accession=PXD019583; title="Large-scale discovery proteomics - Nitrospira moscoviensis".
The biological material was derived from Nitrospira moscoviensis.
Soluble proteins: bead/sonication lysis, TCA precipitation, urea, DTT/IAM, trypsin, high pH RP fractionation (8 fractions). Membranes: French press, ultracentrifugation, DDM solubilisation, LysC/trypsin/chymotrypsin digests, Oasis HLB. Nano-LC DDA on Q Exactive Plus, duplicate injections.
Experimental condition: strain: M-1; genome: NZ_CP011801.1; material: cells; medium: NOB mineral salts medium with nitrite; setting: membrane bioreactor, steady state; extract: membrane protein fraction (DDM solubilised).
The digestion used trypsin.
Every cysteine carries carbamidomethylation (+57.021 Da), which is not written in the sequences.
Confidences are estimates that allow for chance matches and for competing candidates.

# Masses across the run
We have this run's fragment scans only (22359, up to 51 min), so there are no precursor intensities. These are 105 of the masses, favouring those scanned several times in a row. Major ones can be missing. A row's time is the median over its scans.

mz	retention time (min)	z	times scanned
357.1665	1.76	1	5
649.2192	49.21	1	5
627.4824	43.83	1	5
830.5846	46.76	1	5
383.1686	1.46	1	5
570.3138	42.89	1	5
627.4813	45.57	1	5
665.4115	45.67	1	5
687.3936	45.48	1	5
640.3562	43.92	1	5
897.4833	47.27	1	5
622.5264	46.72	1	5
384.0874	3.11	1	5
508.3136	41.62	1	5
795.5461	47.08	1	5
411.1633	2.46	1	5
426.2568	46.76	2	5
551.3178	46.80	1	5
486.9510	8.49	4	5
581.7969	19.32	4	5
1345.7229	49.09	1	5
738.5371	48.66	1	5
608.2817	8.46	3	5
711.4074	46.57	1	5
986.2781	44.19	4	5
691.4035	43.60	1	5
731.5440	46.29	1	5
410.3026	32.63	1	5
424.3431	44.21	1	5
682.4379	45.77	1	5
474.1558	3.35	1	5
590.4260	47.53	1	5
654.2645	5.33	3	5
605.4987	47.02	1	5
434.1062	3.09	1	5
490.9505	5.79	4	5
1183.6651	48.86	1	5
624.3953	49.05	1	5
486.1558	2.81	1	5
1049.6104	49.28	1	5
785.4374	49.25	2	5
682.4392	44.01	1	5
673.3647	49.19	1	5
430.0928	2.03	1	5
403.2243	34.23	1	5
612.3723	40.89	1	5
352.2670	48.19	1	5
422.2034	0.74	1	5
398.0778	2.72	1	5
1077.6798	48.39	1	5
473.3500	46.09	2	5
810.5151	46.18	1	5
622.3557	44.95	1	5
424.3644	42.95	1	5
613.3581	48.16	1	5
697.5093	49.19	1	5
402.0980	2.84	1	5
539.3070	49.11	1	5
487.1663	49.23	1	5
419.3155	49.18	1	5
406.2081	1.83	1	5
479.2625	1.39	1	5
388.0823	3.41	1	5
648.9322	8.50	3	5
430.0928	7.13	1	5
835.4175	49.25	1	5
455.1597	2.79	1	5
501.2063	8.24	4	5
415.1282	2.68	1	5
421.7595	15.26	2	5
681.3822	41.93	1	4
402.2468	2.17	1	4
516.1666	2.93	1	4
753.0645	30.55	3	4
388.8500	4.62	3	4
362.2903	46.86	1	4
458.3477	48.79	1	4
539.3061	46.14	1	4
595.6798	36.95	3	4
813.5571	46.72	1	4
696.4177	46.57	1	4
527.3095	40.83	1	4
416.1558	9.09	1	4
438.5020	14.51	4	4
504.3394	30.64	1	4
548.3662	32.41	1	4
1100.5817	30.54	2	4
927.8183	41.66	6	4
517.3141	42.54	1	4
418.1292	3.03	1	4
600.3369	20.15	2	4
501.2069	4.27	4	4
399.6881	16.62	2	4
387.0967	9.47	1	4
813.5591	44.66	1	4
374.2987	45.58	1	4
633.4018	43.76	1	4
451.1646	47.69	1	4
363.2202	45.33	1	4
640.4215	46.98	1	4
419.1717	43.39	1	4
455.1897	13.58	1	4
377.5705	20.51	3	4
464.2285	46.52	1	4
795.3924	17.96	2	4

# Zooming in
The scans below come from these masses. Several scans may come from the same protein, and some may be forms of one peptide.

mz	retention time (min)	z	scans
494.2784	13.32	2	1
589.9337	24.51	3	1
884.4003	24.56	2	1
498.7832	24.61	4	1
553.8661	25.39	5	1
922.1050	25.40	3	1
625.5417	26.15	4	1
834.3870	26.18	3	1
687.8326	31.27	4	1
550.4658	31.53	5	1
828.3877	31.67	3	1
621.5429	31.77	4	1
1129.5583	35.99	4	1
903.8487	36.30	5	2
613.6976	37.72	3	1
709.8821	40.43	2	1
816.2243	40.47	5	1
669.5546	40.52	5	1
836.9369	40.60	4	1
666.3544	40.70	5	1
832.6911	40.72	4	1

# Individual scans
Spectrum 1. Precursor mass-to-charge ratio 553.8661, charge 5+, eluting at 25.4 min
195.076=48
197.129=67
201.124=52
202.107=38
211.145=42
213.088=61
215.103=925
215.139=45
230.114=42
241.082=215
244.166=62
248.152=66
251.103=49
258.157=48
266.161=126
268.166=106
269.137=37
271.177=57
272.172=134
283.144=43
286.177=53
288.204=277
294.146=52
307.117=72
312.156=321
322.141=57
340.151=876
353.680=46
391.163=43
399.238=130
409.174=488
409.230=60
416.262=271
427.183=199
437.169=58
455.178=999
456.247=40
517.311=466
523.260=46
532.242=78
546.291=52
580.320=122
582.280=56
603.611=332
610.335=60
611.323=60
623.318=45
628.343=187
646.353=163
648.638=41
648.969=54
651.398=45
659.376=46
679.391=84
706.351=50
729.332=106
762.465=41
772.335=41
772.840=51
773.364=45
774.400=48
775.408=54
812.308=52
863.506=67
Ion assignments:
b2-H2O	248.152
b2	266.161
y2-NH3	271.177
y2	288.204
y3-NH3	399.238
y3	416.262
y4	517.311
b13³⁺	532.242
b15³⁺	603.611
b5	623.318
y5-H2O	628.343
y5	646.353
b6-CH4SO	706.351
b12²⁺	729.332
y6-H2O	775.408
ID: HKLEDM(ox)VKDSEEHVDYFETQLR selected as M+1
Certainty: 90%
Lower-ranked matches: none close
From: Bacterioferritin (bfrA, A0A0K2G9N6)

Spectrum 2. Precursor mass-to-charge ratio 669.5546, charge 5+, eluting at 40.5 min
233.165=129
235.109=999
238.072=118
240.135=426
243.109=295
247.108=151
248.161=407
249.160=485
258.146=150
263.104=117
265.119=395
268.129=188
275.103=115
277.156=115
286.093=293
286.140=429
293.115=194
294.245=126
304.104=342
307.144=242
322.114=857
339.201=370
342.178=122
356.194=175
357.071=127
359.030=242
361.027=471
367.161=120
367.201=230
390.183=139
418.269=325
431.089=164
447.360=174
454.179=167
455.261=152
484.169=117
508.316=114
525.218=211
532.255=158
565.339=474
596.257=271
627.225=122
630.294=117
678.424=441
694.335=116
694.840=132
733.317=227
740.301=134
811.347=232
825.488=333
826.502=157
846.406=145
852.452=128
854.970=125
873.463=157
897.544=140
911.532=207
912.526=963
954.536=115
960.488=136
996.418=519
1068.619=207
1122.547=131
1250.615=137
Ion assignments:
a3	258.146
b3-H2O	268.129
b3	286.140
y2	307.144
y6²⁺	367.161
b4-H2O	367.201
y3-CH4SO	390.183
y3	454.179
y4	525.218
y5-CH4SO	532.255
y5	596.257
y11²⁺	694.335
y11²⁺ 13C	694.840
y6	733.317
y7	846.406
y9	1122.547
y10	1250.615
ID: EGVVEYLNQVLKAELTAVHQYLLHAAM(ox)CK
Certainty: 90%
Lower-ranked matches: none close
From: Bacterioferritin (bfrA, A0A0K2G9N6)

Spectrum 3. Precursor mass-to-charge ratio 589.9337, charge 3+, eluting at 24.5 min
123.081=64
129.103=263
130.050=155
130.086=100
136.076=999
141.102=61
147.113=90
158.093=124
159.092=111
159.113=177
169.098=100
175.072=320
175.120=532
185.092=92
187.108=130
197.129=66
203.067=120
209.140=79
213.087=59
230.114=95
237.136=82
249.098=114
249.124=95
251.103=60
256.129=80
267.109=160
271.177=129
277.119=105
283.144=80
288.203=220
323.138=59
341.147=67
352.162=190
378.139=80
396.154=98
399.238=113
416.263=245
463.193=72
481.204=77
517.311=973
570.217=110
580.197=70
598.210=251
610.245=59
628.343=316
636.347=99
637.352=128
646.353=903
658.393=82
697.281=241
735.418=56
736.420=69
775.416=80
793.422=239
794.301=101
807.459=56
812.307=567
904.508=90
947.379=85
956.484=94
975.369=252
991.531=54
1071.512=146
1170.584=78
Ion assignments:
Imm-Y	136.076
y1-NH3	158.093
a2	175.072
y1	175.120
b2	203.067
HV-CO internal	209.140
TQ internal	230.114
HV internal	237.136
EH-H2O internal	249.098
FE-CO internal	249.124
EH internal	267.109
y2-NH3	271.177
FE internal	277.119
y2	288.203
HVD internal	352.162
EEH-H2O internal	378.139
EEH internal	396.154
y3-NH3	399.238
y3	416.263
EHVD internal	481.204
y4	517.311
a5	570.217
b5-H2O	580.197
b5	598.210
y5-H2O	628.343
y5	646.353
b6	697.281
y6-H2O	775.416
y6	793.422
b7-H2O	794.301
b7	812.307
a8	947.379
y7	956.484
b8	975.369
y8	1071.512
y9	1170.584
ID: DSEEHVDYFETQLR
Certainty: 99%
Lower-ranked matches: none close
From: Bacterioferritin (bfrA, A0A0K2G9N6)

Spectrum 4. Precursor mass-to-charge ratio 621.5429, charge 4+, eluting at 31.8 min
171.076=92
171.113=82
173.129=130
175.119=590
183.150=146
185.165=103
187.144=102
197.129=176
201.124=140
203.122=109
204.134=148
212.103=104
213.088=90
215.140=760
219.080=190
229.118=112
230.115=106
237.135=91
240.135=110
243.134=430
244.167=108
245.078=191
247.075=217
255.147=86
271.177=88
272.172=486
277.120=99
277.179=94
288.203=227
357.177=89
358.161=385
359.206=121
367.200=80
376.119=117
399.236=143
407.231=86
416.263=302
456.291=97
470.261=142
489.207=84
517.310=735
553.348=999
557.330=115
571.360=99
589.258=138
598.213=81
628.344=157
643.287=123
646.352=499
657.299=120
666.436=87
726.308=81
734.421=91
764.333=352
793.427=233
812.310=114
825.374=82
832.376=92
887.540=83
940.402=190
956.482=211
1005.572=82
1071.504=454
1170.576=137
Relative to scan 3, the neutral mass is about 715.36 Da heavier. Recurring here: scan 3's y2, y3, y4, y5, y6, y7, y8 and y9.
Ion assignments:
y1	175.119
TQ-H2O internal	212.103
a2	215.140
DM-CO internal	219.080
TQ internal	230.115
HV internal	237.135
b2	243.134
ED internal	245.078
DM internal	247.075
y2-NH3	271.177
FE internal	277.120
y2	288.203
b3	358.161
EDM internal	376.119
y3-NH3	399.236
y3	416.263
b4	489.207
y4	517.310
y5-H2O	628.344
y5	646.352
b11²⁺	657.299
b13²⁺	764.333
y6	793.427
y7	956.482
y8	1071.504
y9	1170.576
ID: LEDMVKDSEEHVDYFETQLR
Certainty: 99%
Lower-ranked matches: none close
From: Bacterioferritin (bfrA, A0A0K2G9N6)

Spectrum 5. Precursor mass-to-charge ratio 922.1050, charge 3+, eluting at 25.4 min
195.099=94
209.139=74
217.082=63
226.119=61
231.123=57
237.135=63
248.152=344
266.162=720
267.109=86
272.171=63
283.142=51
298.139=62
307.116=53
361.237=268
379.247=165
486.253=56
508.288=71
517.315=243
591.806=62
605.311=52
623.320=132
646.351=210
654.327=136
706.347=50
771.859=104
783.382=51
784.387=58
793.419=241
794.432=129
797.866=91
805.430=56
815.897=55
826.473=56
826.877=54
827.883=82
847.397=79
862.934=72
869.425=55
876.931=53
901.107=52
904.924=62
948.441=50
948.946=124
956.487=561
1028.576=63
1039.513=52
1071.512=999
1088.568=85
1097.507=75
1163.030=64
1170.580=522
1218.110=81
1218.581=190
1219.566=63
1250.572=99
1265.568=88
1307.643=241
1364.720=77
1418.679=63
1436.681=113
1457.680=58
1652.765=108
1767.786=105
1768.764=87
Relative to scan 4, this peptide measures about 281.15 Da heavier. Recurring here: scan 4's y4, y5, y6, y7, y8 and y9. Shifted by that mass, divided by the ion's charge: that scan's b11²⁺ to 797.866 (b13²⁺ here), b13²⁺ to 904.924 (b15²⁺ here).
Ion assignments:
HV-CO internal	209.139
SE internal	217.082
HV internal	237.135
b2-H2O	248.152
b2	266.162
EH internal	267.109
b3-H2O	361.237
b3	379.247
b4	508.288
y4	517.315
b5-H2O	605.311
b5	623.320
y5	646.351
y10²⁺	654.327
y6	793.419
b13²⁺	797.866
y13²⁺	826.877
b14²⁺	847.397
b7	869.425
b15²⁺	904.924
y15²⁺	948.441
y7	956.487
y8	1071.512
y9	1170.580
y10	1307.643
y11-H2O	1418.679
y11	1436.681
b12	1457.680
y13	1652.765
y14	1767.786
ID: HKLEDM(ox)VKDSEEHVDYFETQLR
Certainty: 99%
Lower-ranked matches: none close
From: Bacterioferritin (bfrA, A0A0K2G9N6)

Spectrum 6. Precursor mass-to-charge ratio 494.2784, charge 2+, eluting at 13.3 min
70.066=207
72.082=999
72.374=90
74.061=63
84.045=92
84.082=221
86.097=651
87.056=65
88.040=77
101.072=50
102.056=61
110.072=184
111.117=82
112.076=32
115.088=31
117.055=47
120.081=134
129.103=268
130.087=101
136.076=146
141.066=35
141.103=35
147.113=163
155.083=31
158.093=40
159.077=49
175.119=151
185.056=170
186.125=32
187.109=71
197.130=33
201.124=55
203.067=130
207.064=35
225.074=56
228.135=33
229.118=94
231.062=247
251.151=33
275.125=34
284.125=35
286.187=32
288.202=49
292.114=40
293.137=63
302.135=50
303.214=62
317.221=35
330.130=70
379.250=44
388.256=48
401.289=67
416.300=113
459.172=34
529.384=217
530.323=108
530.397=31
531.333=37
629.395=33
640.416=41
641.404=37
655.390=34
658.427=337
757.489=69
Ion assignments:
Imm-V	72.082
Imm-E-H2O	84.045
Imm-K-NH3	84.082
Imm-L/I	86.097
a1	88.040
Imm-E	102.056
y1-H2O	129.103
y1-NH3	130.087
y1	147.113
VE-CO internal	201.124
a2	203.067
VE internal	229.118
b2	231.062
y2-NH3	286.187
a3	302.135
y2	303.214
b3	330.130
y6²⁺	379.250
y3	416.300
b4	459.172
y4	529.384
y5-H2O	640.416
y5-NH3	641.404
y5	658.427
y6	757.489
ID: DDVELLRK
Certainty: 99%
Lower-ranked matches: none close
From: Bacterioferritin (bfrA, A0A0K2G9N6)

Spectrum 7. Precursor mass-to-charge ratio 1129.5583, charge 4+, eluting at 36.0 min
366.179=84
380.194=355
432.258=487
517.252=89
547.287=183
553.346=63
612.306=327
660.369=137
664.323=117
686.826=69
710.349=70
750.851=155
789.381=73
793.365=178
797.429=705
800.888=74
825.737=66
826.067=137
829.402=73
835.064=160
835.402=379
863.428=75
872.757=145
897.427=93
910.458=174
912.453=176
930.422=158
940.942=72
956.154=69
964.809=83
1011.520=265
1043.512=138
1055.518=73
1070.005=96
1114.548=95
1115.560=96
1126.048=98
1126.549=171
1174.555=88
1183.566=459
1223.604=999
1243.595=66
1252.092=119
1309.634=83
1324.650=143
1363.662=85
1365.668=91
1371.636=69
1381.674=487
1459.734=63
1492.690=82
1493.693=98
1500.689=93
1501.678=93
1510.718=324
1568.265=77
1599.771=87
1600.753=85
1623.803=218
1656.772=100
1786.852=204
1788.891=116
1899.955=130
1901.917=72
Ion assignments:
IDH internal	366.179
b3	380.194
y4	432.258
b4	517.252
y5	547.287
y11²⁺	612.306
y6	660.369
b5	664.323
b12²⁺	750.851
b21³⁺	789.381
b6	793.365
y7	797.429
b22³⁺	835.064
b22³⁺ 13C	835.402
b23³⁺	872.757
b15²⁺	897.427
b24³⁺	910.458
y8	912.453
b7	930.422
b16²⁺	940.942
b25³⁺	964.809
y9	1011.520
b8	1043.512
b9	1114.548
b9 13C	1115.560
b20²⁺	1126.048
y10	1126.549
b21-H2O²⁺	1174.555
b21²⁺	1183.566
y11	1223.604
b22-NH3²⁺	1243.595
b22²⁺	1252.092
y12	1324.650
y13-H2O	1363.662
b11	1371.636
y13	1381.674
y14-H2O	1492.690
y14-NH3	1493.693
b12	1500.689
y14	1510.718
b13	1599.771
y15	1623.803
b14	1656.772
y16	1786.852
y17	1899.955
ID: LHEHFEHLAQEEVGHSSGLIDHILYLEGTPDVDHLDAVSR
Certainty: 99%
Lower-ranked matches: none close
From: Bacterioferritin (bfrA, A0A0K2G9N6)

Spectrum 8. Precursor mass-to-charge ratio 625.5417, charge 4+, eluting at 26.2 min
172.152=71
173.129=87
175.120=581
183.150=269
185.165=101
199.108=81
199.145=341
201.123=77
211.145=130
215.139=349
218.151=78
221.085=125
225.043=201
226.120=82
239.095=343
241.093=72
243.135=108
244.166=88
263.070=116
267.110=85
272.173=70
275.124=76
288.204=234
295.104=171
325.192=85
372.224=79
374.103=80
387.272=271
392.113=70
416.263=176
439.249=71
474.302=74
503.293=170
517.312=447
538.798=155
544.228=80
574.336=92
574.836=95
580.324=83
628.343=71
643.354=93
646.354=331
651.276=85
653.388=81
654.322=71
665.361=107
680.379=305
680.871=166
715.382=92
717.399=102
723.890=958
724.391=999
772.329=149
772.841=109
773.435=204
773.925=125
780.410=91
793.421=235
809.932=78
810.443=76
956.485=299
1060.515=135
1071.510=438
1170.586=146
Compared with scan 4, the neutral mass is about 16.00 Da heavier. Recurring here: scan 4's y2, y3, y4, y5, y6, y7, y8 and y9. Shifted by that mass, divided by the ion's charge: that scan's b13²⁺ to 772.329.
Ion assignments:
y1	175.120
a2	215.139
b2	243.135
y2	288.204
EDM(ox)-H2O internal	374.103
EDM(ox) internal	392.113
y3	416.263
y4	517.312
y5-H2O	628.343
y5	646.354
y10²⁺	654.322
b13²⁺	772.329
y6	793.421
y7	956.485
y8	1071.510
y9	1170.586
ID: LEDM(ox)VKDSEEHVDYFETQLR
Certainty: 99%
Lower-ranked matches: none close
From: Bacterioferritin (bfrA, A0A0K2G9N6)

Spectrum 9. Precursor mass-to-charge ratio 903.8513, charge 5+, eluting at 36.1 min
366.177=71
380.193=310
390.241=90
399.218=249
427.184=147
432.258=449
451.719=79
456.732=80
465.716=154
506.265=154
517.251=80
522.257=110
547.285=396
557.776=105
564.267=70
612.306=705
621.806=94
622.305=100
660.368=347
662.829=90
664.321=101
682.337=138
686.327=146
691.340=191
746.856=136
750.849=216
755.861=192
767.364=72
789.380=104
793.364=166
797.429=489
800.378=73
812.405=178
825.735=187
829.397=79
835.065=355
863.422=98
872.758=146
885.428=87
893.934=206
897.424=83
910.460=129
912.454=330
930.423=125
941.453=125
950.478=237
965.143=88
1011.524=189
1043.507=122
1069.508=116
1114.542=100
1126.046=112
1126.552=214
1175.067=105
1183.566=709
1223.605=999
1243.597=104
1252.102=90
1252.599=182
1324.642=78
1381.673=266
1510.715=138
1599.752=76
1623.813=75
The same neutral mass as scan 7, at another charge and at about the same time. Recurring here: scan 7's y9, y10, y11, y11²⁺, y12, y13, y14 and y15.
Ion assignments:
IDH internal	366.177
b3	380.193
ILY internal	390.241
y7²⁺	399.218
PDVD internal	427.184
y4	432.258
y8²⁺	456.732
b7²⁺	465.716
y9²⁺	506.265
b4	517.251
b8²⁺	522.257
y5	547.285
b9²⁺	557.776
y11²⁺	612.306
b10²⁺	621.806
b10²⁺ 13C	622.305
y6	660.368
y12²⁺	662.829
b5	664.321
y13-H2O²⁺	682.337
b11²⁺	686.327
y13²⁺	691.340
y14-H2O²⁺	746.856
b12²⁺	750.849
y14²⁺	755.861
b21³⁺	789.380
b6	793.364
y7	797.429
b13²⁺	800.378
y15²⁺	812.405
b22³⁺	835.065
b23³⁺	872.758
y16-NH3²⁺	885.428
y16²⁺	893.934
b15²⁺	897.424
b24³⁺	910.460
y8	912.454
b7	930.423
y17²⁺	950.478
y9	1011.524
b8	1043.507
b19²⁺	1069.508
b9	1114.542
b20²⁺	1126.046
y10	1126.552
b21²⁺	1183.566
y11	1223.605
b22²⁺	1252.102
b22²⁺ 13C	1252.599
y12	1324.642
y13	1381.673
y14	1510.715
b13	1599.752
y15	1623.813
ID: LHEHFEHLAQEEVGHSSGLIDHILYLEGTPDVDHLDAVSR
Certainty: 99%
Lower-ranked matches: none close
From: Bacterioferritin (bfrA, A0A0K2G9N6)

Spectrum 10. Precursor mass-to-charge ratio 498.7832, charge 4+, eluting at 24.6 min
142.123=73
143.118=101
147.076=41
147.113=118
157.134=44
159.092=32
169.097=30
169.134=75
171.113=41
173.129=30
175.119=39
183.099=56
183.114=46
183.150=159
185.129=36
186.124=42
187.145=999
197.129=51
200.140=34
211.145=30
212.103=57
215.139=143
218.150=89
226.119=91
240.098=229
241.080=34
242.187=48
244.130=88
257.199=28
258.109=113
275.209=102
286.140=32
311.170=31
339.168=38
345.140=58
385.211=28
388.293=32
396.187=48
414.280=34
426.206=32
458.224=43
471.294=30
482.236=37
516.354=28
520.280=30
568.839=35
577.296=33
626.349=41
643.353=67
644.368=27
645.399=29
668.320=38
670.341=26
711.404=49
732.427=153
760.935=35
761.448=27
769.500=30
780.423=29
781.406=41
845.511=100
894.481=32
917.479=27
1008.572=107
Ion assignments:
GL-CO internal	143.118
y1	147.113
GL internal	171.113
a2	187.145
b2-H2O	197.129
b2	215.139
EQ-H2O internal	240.098
IK internal	242.187
DK internal	244.130
y2-H2O	257.199
EQ internal	258.109
y2	275.209
GLD internal	286.140
SEQ internal	345.140
VGLD internal	385.211
y3	388.293
LSEQ internal	458.224
y4	516.354
LDKY internal	520.280
y9²⁺	568.839
y10²⁺	626.349
y5	645.399
y12²⁺	711.404
y6	732.427
y13²⁺	760.935
y7	845.511
y8	1008.572
ID: TIEQVGLDKYLSEQIKK
Certainty: 99%
Lower-ranked matches: none close
From: Bacterioferritin (bfrA, A0A0K2G9N6)

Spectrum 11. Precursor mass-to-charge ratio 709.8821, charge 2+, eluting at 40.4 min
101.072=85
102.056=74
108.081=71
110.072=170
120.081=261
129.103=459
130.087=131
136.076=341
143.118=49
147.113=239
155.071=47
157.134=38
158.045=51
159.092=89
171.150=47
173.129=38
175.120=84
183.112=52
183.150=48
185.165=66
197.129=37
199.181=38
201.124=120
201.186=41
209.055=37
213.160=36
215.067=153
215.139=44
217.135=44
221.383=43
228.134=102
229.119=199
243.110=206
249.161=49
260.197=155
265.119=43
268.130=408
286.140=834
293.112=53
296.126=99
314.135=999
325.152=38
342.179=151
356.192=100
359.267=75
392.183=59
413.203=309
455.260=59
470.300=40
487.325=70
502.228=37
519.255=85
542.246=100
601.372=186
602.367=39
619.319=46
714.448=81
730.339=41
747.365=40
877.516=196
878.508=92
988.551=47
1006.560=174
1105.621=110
Ion assignments:
Imm-Q	101.072
Imm-E	102.056
y1-H2O	129.103
y1-NH3	130.087
Imm-Y	136.076
y1	147.113
b1	158.045
VL-CO internal	185.165
VE-CO internal	201.124
VL internal	213.160
b2	215.067
LN internal	228.134
VE internal	229.119
NQ internal	243.110
y2	260.197
EY-CO internal	265.119
a3	286.140
EY internal	293.112
b3-H2O	296.126
b3	314.135
NQV internal	342.179
LNQ internal	356.192
y3	359.267
VEY internal	392.183
b4	413.203
LNQV internal	455.260
y4-NH3	470.300
y4	487.325
YLNQ internal	519.255
b5	542.246
y5	601.372
y6	714.448
y7	877.516
y8-H2O	988.551
y8	1006.560
y9	1105.621
ID: (fo)-EGVVEYLNQVLK
Certainty: 90%
Lower-ranked matches: none close
From: Bacterioferritin (bfrA, A0A0K2G9N6)

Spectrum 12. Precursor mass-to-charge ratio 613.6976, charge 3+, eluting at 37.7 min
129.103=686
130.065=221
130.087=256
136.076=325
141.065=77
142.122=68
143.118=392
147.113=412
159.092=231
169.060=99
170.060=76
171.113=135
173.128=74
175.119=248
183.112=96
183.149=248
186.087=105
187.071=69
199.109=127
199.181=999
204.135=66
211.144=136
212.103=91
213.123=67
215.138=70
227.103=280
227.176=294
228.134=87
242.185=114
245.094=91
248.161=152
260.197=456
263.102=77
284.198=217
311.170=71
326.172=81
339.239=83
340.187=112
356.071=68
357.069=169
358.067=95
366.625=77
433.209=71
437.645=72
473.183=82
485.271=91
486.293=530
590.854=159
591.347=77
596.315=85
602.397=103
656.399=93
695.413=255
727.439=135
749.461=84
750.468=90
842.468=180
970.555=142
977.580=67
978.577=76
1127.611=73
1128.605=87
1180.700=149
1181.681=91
Ion assignments: no assignments
ID: not identified

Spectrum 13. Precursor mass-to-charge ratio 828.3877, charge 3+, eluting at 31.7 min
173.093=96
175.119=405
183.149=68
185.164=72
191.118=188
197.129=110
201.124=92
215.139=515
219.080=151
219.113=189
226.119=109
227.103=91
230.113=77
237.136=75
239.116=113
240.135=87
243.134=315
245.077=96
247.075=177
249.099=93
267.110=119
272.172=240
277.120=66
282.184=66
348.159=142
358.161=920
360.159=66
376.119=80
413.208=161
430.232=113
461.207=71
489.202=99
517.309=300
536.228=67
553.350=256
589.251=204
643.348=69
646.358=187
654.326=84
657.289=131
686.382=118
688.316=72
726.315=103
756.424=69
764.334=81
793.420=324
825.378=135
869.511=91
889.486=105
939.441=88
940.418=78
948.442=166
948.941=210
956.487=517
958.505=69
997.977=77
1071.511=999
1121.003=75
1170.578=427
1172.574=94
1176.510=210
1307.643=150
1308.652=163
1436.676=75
Same neutral mass as scan 4, at another charge and at about the same time. Shared peaks include scan 4's b13²⁺, y1, y4, y5, y6, y7, y8 and y9.
Ion assignments:
y1	175.119
a2	215.139
DM-CO internal	219.080
TQ internal	230.113
HV internal	237.136
EH-CO internal	239.116
b2	243.134
ED internal	245.077
DM internal	247.075
EH-H2O internal	249.099
EH internal	267.110
FE internal	277.120
b3	358.161
EDM internal	376.119
VKDS internal	430.232
a4	461.207
b4	489.202
y4	517.309
y5	646.358
y10²⁺	654.326
b11²⁺	657.289
b13²⁺	764.334
y6	793.420
y15²⁺	948.442
y15²⁺ 13C	948.941
y7	956.487
y16²⁺	997.977
y8	1071.511
y18²⁺	1121.003
y9	1170.578
b10	1176.510
y10	1307.643
y10 13C	1308.652
y11	1436.676
ID: LEDMVKDSEEHVDYFETQLR
Certainty: 99%
Lower-ranked matches: none close
From: Bacterioferritin (bfrA, A0A0K2G9N6)

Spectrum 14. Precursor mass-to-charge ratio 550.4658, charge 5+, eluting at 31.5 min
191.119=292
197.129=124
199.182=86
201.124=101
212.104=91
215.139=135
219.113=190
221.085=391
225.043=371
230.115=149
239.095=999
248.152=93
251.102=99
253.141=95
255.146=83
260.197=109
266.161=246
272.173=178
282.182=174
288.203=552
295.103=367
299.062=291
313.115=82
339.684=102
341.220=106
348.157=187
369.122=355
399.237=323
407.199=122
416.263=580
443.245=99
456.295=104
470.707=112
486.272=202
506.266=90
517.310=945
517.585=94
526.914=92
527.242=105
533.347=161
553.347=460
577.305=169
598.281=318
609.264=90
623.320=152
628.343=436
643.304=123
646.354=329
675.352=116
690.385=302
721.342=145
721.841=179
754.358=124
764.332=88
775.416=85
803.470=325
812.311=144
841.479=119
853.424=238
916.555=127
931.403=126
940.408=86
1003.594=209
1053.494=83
Against scan 5, this peptide measures about 16.00 Da lighter. The peaks in common include scan 5's b2, b5, y4 and y5. Shifted by that mass: that scan's b7 to 853.424.
Ion assignments:
b2-H2O	248.152
b2	266.161
y2	288.203
y3-NH3	399.237
y3	416.263
y4	517.310
b13³⁺	526.914
b15³⁺	598.281
b5	623.320
y5-H2O	628.343
y5	646.354
b12²⁺	721.342
b12²⁺ 13C	721.841
b6	754.358
y6-H2O	775.416
b7	853.424
y8-H2O	1053.494
ID: HKLEDMVKDSEEHVDYFETQLR
Certainty: 99%
Lower-ranked matches: none close
From: Bacterioferritin (bfrA, A0A0K2G9N6)

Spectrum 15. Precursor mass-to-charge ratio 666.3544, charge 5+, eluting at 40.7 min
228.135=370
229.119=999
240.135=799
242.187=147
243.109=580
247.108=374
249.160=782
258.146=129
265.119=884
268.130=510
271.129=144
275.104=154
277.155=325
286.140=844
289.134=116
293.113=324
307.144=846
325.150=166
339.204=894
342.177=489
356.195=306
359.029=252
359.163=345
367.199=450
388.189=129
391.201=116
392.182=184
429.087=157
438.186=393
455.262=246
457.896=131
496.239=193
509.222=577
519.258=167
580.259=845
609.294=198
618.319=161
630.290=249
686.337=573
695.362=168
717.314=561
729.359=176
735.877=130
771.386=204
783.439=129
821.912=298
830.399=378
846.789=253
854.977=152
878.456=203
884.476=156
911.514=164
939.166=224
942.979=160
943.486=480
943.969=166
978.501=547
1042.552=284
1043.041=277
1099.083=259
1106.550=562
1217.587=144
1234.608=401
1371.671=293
Relative to scan 2, this peptide measures about 16.00 Da lighter. Recurring here: that scan's b3 and y2. Moved by the same mass, divided by the ion's charge: scan 2's y3 to 438.186, y4 to 509.222, y5 to 580.259, y6 to 717.314, y6²⁺ to 359.163.
Ion assignments:
LN internal	228.135
VE internal	229.119
LK internal	242.187
NQ internal	243.109
YL-CO internal	249.160
a3	258.146
EY-CO internal	265.119
b3-H2O	268.130
EY-H2O internal	275.104
YL internal	277.155
b3	286.140
y2-H2O	289.134
EY internal	293.113
y2	307.144
NQV internal	342.177
LNQ internal	356.195
y6²⁺	359.163
b4-H2O	367.199
YLN internal	391.201
VEY internal	392.182
y3	438.186
LNQV internal	455.262
y11³⁺	457.896
b5-H2O	496.239
y4	509.222
YLNQ internal	519.258
y5	580.259
y10-NH3²⁺	609.294
y11²⁺	686.337
y18³⁺	695.362
y6	717.314
y12²⁺	735.877
y13²⁺	771.386
y14²⁺	821.912
y7	830.399
y22³⁺	846.789
y15²⁺	878.456
y23³⁺	884.476
y16²⁺	942.979
y8	943.486
y17²⁺	978.501
y18²⁺	1042.552
y19²⁺	1099.083
y9	1106.550
y10-NH3	1217.587
y10	1234.608
y11	1371.671
ID: EGVVEYLNQVLKAELTAVHQYLLHAAMCK
Certainty: 99%
Lower-ranked matches: none close
From: Bacterioferritin (bfrA, A0A0K2G9N6)

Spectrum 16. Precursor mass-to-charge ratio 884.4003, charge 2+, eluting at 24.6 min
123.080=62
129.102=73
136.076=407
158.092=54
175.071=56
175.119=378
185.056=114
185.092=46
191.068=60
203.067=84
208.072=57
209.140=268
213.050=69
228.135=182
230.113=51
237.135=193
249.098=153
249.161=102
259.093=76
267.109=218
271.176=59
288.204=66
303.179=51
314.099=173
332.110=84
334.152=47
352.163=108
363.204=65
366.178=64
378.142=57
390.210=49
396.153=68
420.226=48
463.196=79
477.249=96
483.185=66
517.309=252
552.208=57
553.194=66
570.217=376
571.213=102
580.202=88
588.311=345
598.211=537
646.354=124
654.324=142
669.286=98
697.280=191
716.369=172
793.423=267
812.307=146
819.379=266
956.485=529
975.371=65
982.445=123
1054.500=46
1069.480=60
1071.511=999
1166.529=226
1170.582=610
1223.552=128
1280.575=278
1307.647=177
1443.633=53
Same neutral mass as scan 3, at another charge and at about the same time. Recurring here: that scan's y1, y2, y4, y5, y6, y7, y8 and y9.
Ion assignments:
Imm-Y	136.076
y1-NH3	158.092
a2	175.071
y1	175.119
b2-H2O	185.056
b2	203.067
HV-CO internal	209.140
TQ internal	230.113
HV internal	237.135
EH-H2O internal	249.098
EE internal	259.093
EH internal	267.109
y2-NH3	271.176
y2	288.204
b3-H2O	314.099
b3	332.110
HVD internal	352.163
EHV internal	366.178
EEH-H2O internal	378.142
EEH internal	396.153
SEEH internal	483.185
y4	517.309
a5	570.217
b5-H2O	580.202
b5	598.211
y5	646.354
y10²⁺	654.324
a6	669.286
b6	697.280
y6	793.423
b7	812.307
y7	956.485
b8	975.371
y8	1071.511
y9	1170.582
y10	1307.647
ID: DSEEHVDYFETQLR
Certainty: 99%
Lower-ranked matches: none close
From: Bacterioferritin (bfrA, A0A0K2G9N6)

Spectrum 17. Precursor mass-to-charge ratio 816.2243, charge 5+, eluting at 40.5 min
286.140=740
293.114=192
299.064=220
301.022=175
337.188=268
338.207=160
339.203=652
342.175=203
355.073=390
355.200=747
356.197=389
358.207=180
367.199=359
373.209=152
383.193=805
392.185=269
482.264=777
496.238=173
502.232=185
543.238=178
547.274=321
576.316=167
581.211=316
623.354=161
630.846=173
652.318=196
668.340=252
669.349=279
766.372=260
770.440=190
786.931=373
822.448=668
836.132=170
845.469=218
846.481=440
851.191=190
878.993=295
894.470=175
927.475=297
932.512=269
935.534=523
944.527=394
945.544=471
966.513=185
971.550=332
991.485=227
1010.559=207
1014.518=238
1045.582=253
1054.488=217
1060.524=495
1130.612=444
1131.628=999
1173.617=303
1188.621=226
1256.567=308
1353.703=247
Ion assignments:
b3	286.140
b4-H2O	367.199
b5-H2O	496.238
y5	652.318
y6	766.372
b14²⁺	786.931
y7	894.470
y16²⁺	991.485
y8	1054.488
y10	1256.567
ID: EGVVEYLNQVLKAELTAVHQYLLHAAMCKNWGYAR selected as M+2
Certainty: 55%
Lower-ranked matches: another sequence or form (45%)
From: Bacterioferritin (bfrA, A0A0K2G9N6), if the peptide is right

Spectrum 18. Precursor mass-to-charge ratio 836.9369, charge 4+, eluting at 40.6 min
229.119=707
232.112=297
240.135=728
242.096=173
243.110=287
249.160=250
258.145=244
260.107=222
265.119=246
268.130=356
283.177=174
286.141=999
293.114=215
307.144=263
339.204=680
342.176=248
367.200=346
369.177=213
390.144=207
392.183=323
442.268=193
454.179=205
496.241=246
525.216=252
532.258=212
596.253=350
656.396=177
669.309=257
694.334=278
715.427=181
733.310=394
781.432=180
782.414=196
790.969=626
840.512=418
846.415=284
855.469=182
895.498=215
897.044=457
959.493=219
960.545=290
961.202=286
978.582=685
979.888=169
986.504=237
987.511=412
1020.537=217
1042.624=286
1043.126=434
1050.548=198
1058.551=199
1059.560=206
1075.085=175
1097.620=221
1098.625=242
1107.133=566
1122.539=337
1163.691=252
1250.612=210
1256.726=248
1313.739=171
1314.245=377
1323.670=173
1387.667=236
Ion assignments:
a3	258.145
b3-H2O	268.130
b3	286.141
y2	307.144
NQV internal	342.176
b4-H2O	367.200
VEY internal	392.183
LKAE internal	442.268
y3	454.179
y12³⁺	496.241
y4	525.216
y5-CH4SO	532.258
y5	596.253
y11²⁺	694.334
y6	733.310
y8	959.493
y17²⁺	986.504
y18²⁺	1050.548
y9-CH4SO	1058.551
y9-CH4SO 13C	1059.560
y9	1122.539
y10	1250.612
y11-CH4SO	1323.670
y11	1387.667
ID: EGVVEYLNQVLKAELTAVHQYLLHAAM(ox)CK selected as M+1
Certainty: 75%
Lower-ranked matches: EGVVEYLN(deam)QVLKAELTAVHQYLLHAAM(ox)CK (10%); another sequence or form (15%)
From: Bacterioferritin (bfrA, A0A0K2G9N6)

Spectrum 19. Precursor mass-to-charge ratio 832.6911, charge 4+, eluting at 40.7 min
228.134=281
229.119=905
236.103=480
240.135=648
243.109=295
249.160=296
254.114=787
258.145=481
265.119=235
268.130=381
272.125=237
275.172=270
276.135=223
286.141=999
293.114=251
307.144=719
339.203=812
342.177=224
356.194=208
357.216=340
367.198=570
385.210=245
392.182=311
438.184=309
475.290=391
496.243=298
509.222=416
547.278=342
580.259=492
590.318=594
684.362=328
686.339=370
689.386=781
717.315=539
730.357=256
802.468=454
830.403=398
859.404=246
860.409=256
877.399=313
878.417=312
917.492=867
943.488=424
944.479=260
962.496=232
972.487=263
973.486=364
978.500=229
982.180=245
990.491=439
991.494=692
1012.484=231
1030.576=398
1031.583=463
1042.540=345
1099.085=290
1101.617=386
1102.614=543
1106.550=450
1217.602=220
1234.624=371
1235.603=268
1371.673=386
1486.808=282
Same neutral mass as scan 15, in a different charge state and at about the same time. The peaks in common include scan 15's y7, y8, y9, y11, y11²⁺, y17²⁺, y18²⁺ and y19²⁺.
Ion assignments:
a3	258.145
b3-H2O	268.130
b3	286.141
y2	307.144
NQV internal	342.177
LNQ internal	356.194
a4	357.216
b4-H2O	367.198
b4	385.210
VEY internal	392.182
y3	438.184
b5-H2O	496.243
y4	509.222
y5	580.259
y11²⁺	686.339
y6	717.315
y7	830.403
y8	943.488
y17²⁺	978.500
y18²⁺	1042.540
y19²⁺	1099.085
y9	1106.550
y11	1371.673
ID: EGVVEYLNQVLKAELTAVHQYLLHAAMCK
Certainty: 99%
Lower-ranked matches: none close
From: Bacterioferritin (bfrA, A0A0K2G9N6)

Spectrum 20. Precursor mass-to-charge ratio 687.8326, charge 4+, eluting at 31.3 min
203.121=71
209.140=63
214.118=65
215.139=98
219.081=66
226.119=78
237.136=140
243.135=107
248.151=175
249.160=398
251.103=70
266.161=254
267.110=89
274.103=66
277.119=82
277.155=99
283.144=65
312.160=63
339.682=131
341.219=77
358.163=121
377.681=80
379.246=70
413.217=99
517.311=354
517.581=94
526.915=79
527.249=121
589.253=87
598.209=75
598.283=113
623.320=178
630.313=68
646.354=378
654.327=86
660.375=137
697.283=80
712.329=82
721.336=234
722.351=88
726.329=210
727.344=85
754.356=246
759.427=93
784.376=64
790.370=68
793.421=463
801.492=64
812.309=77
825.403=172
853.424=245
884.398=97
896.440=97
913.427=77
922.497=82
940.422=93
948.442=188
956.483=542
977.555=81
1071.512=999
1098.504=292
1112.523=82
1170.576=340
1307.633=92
The same neutral mass as scan 14, in a different charge state and at about the same time. Shared peaks include that scan's b5, b6, b7, b12²⁺, b13³⁺, b15³⁺, y4 and y5.
Ion assignments:
HV-CO internal	209.140
LE-CO internal	215.139
HV internal	237.136
LE internal	243.135
b2-H2O	248.151
b2	266.161
EH internal	267.110
FE internal	277.119
b5²⁺	312.160
LED internal	358.163
b6²⁺	377.681
b3	379.246
y4	517.311
b13³⁺	526.915
y8-H2O²⁺	527.249
b15³⁺	598.283
b5	623.320
y5	646.354
y10²⁺	654.327
b12-H2O²⁺	712.329
b12²⁺	721.336
b6	754.356
y6	793.421
b7	853.424
y14²⁺	884.398
y15²⁺	948.442
y7	956.483
y8	1071.512
y9	1170.576
y10	1307.633
ID: HKLEDMVKDSEEHVDYFETQLR
Certainty: 99%
Lower-ranked matches: none close
From: Bacterioferritin (bfrA, A0A0K2G9N6)

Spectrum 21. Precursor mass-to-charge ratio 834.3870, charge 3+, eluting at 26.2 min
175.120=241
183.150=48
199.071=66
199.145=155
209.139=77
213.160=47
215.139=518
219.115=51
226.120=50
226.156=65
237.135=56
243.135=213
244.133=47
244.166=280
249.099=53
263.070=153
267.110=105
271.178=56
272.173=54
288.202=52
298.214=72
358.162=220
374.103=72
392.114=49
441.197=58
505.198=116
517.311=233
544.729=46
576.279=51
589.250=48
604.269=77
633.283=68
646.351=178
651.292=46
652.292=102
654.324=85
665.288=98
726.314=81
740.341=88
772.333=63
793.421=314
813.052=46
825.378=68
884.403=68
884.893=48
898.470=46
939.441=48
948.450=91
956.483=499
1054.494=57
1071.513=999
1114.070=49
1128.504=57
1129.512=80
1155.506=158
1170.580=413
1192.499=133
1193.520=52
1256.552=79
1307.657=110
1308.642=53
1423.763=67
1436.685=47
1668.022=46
Ion assignments:
y1	175.120
HV-CO internal	209.139
a2	215.139
HV internal	237.135
b2	243.135
EH-H2O internal	249.099
DM(ox) internal	263.070
EH internal	267.110
y2-NH3	271.178
y2	288.202
b3	358.162
EDM(ox)-H2O internal	374.103
EDM(ox) internal	392.114
b4-CH4SO	441.197
b4	505.198
y4	517.311
b5	604.269
y5	646.351
y10²⁺	654.324
b11²⁺	665.288
b13²⁺	772.333
y6	793.421
y14²⁺	884.403
y15²⁺	948.450
y7	956.483
y8-NH3	1054.494
y8	1071.513
b10-CH4SO	1128.504
b10-CH4SO 13C	1129.512
y9	1170.580
b10	1192.499
y19²⁺	1193.520
y11	1436.685
ID: LEDM(ox)VKDSEEHVDYFETQLR selected as M+2
Certainty: 99%
Lower-ranked matches: none close
From: Bacterioferritin (bfrA, A0A0K2G9N6)

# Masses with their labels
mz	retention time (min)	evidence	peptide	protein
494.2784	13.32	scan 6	DDVELLRK	bfrA
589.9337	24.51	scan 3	DSEEHVDYFETQLR	bfrA
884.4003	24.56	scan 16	DSEEHVDYFETQLR	bfrA
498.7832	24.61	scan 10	TIEQVGLDKYLSEQIKK	bfrA
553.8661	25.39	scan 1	HKLEDM(ox)VKDSEEHVDYFETQLR selected as M+1	bfrA
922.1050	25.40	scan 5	HKLEDM(ox)VKDSEEHVDYFETQLR	bfrA
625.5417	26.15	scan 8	LEDM(ox)VKDSEEHVDYFETQLR	bfrA
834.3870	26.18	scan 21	LEDM(ox)VKDSEEHVDYFETQLR selected as M+2	bfrA
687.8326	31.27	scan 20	HKLEDMVKDSEEHVDYFETQLR	bfrA
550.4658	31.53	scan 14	HKLEDMVKDSEEHVDYFETQLR	bfrA
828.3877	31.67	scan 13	LEDMVKDSEEHVDYFETQLR	bfrA
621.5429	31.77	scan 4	LEDMVKDSEEHVDYFETQLR	bfrA
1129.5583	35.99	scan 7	LHEHFEHLAQEEVGHSSGLIDHILYLEGTPDVDHLDAVSR	bfrA
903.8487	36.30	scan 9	LHEHFEHLAQEEVGHSSGLIDHILYLEGTPDVDHLDAVSR	bfrA
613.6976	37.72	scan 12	unlabelled	-
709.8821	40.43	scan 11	(fo)-EGVVEYLNQVLK	bfrA
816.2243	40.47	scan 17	EGVVEYLNQVLKAELTAVHQYLLHAAMCKNWGYAR selected as M+2 (uncertain)	bfrA, if the peptide is right
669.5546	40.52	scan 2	EGVVEYLNQVLKAELTAVHQYLLHAAM(ox)CK	bfrA
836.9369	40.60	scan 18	EGVVEYLNQVLKAELTAVHQYLLHAAM(ox)CK selected as M+1 (uncertain)	bfrA
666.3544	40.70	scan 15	EGVVEYLNQVLKAELTAVHQYLLHAAMCK	bfrA
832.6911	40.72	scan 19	EGVVEYLNQVLKAELTAVHQYLLHAAMCK	bfrA

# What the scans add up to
- Scans 1, 2, 3, 4, 5, 6, 7, 8, 9, 10, 11, 13, 14, 15, 16, 18, 19, 20 and 21: 8 peptides of Bacterioferritin (bfrA, A0A0K2G9N6). These scans cover residues 5-33, 40-79, 96-103 and 118-156 of its 156 residues. Scan 17 may belong here too.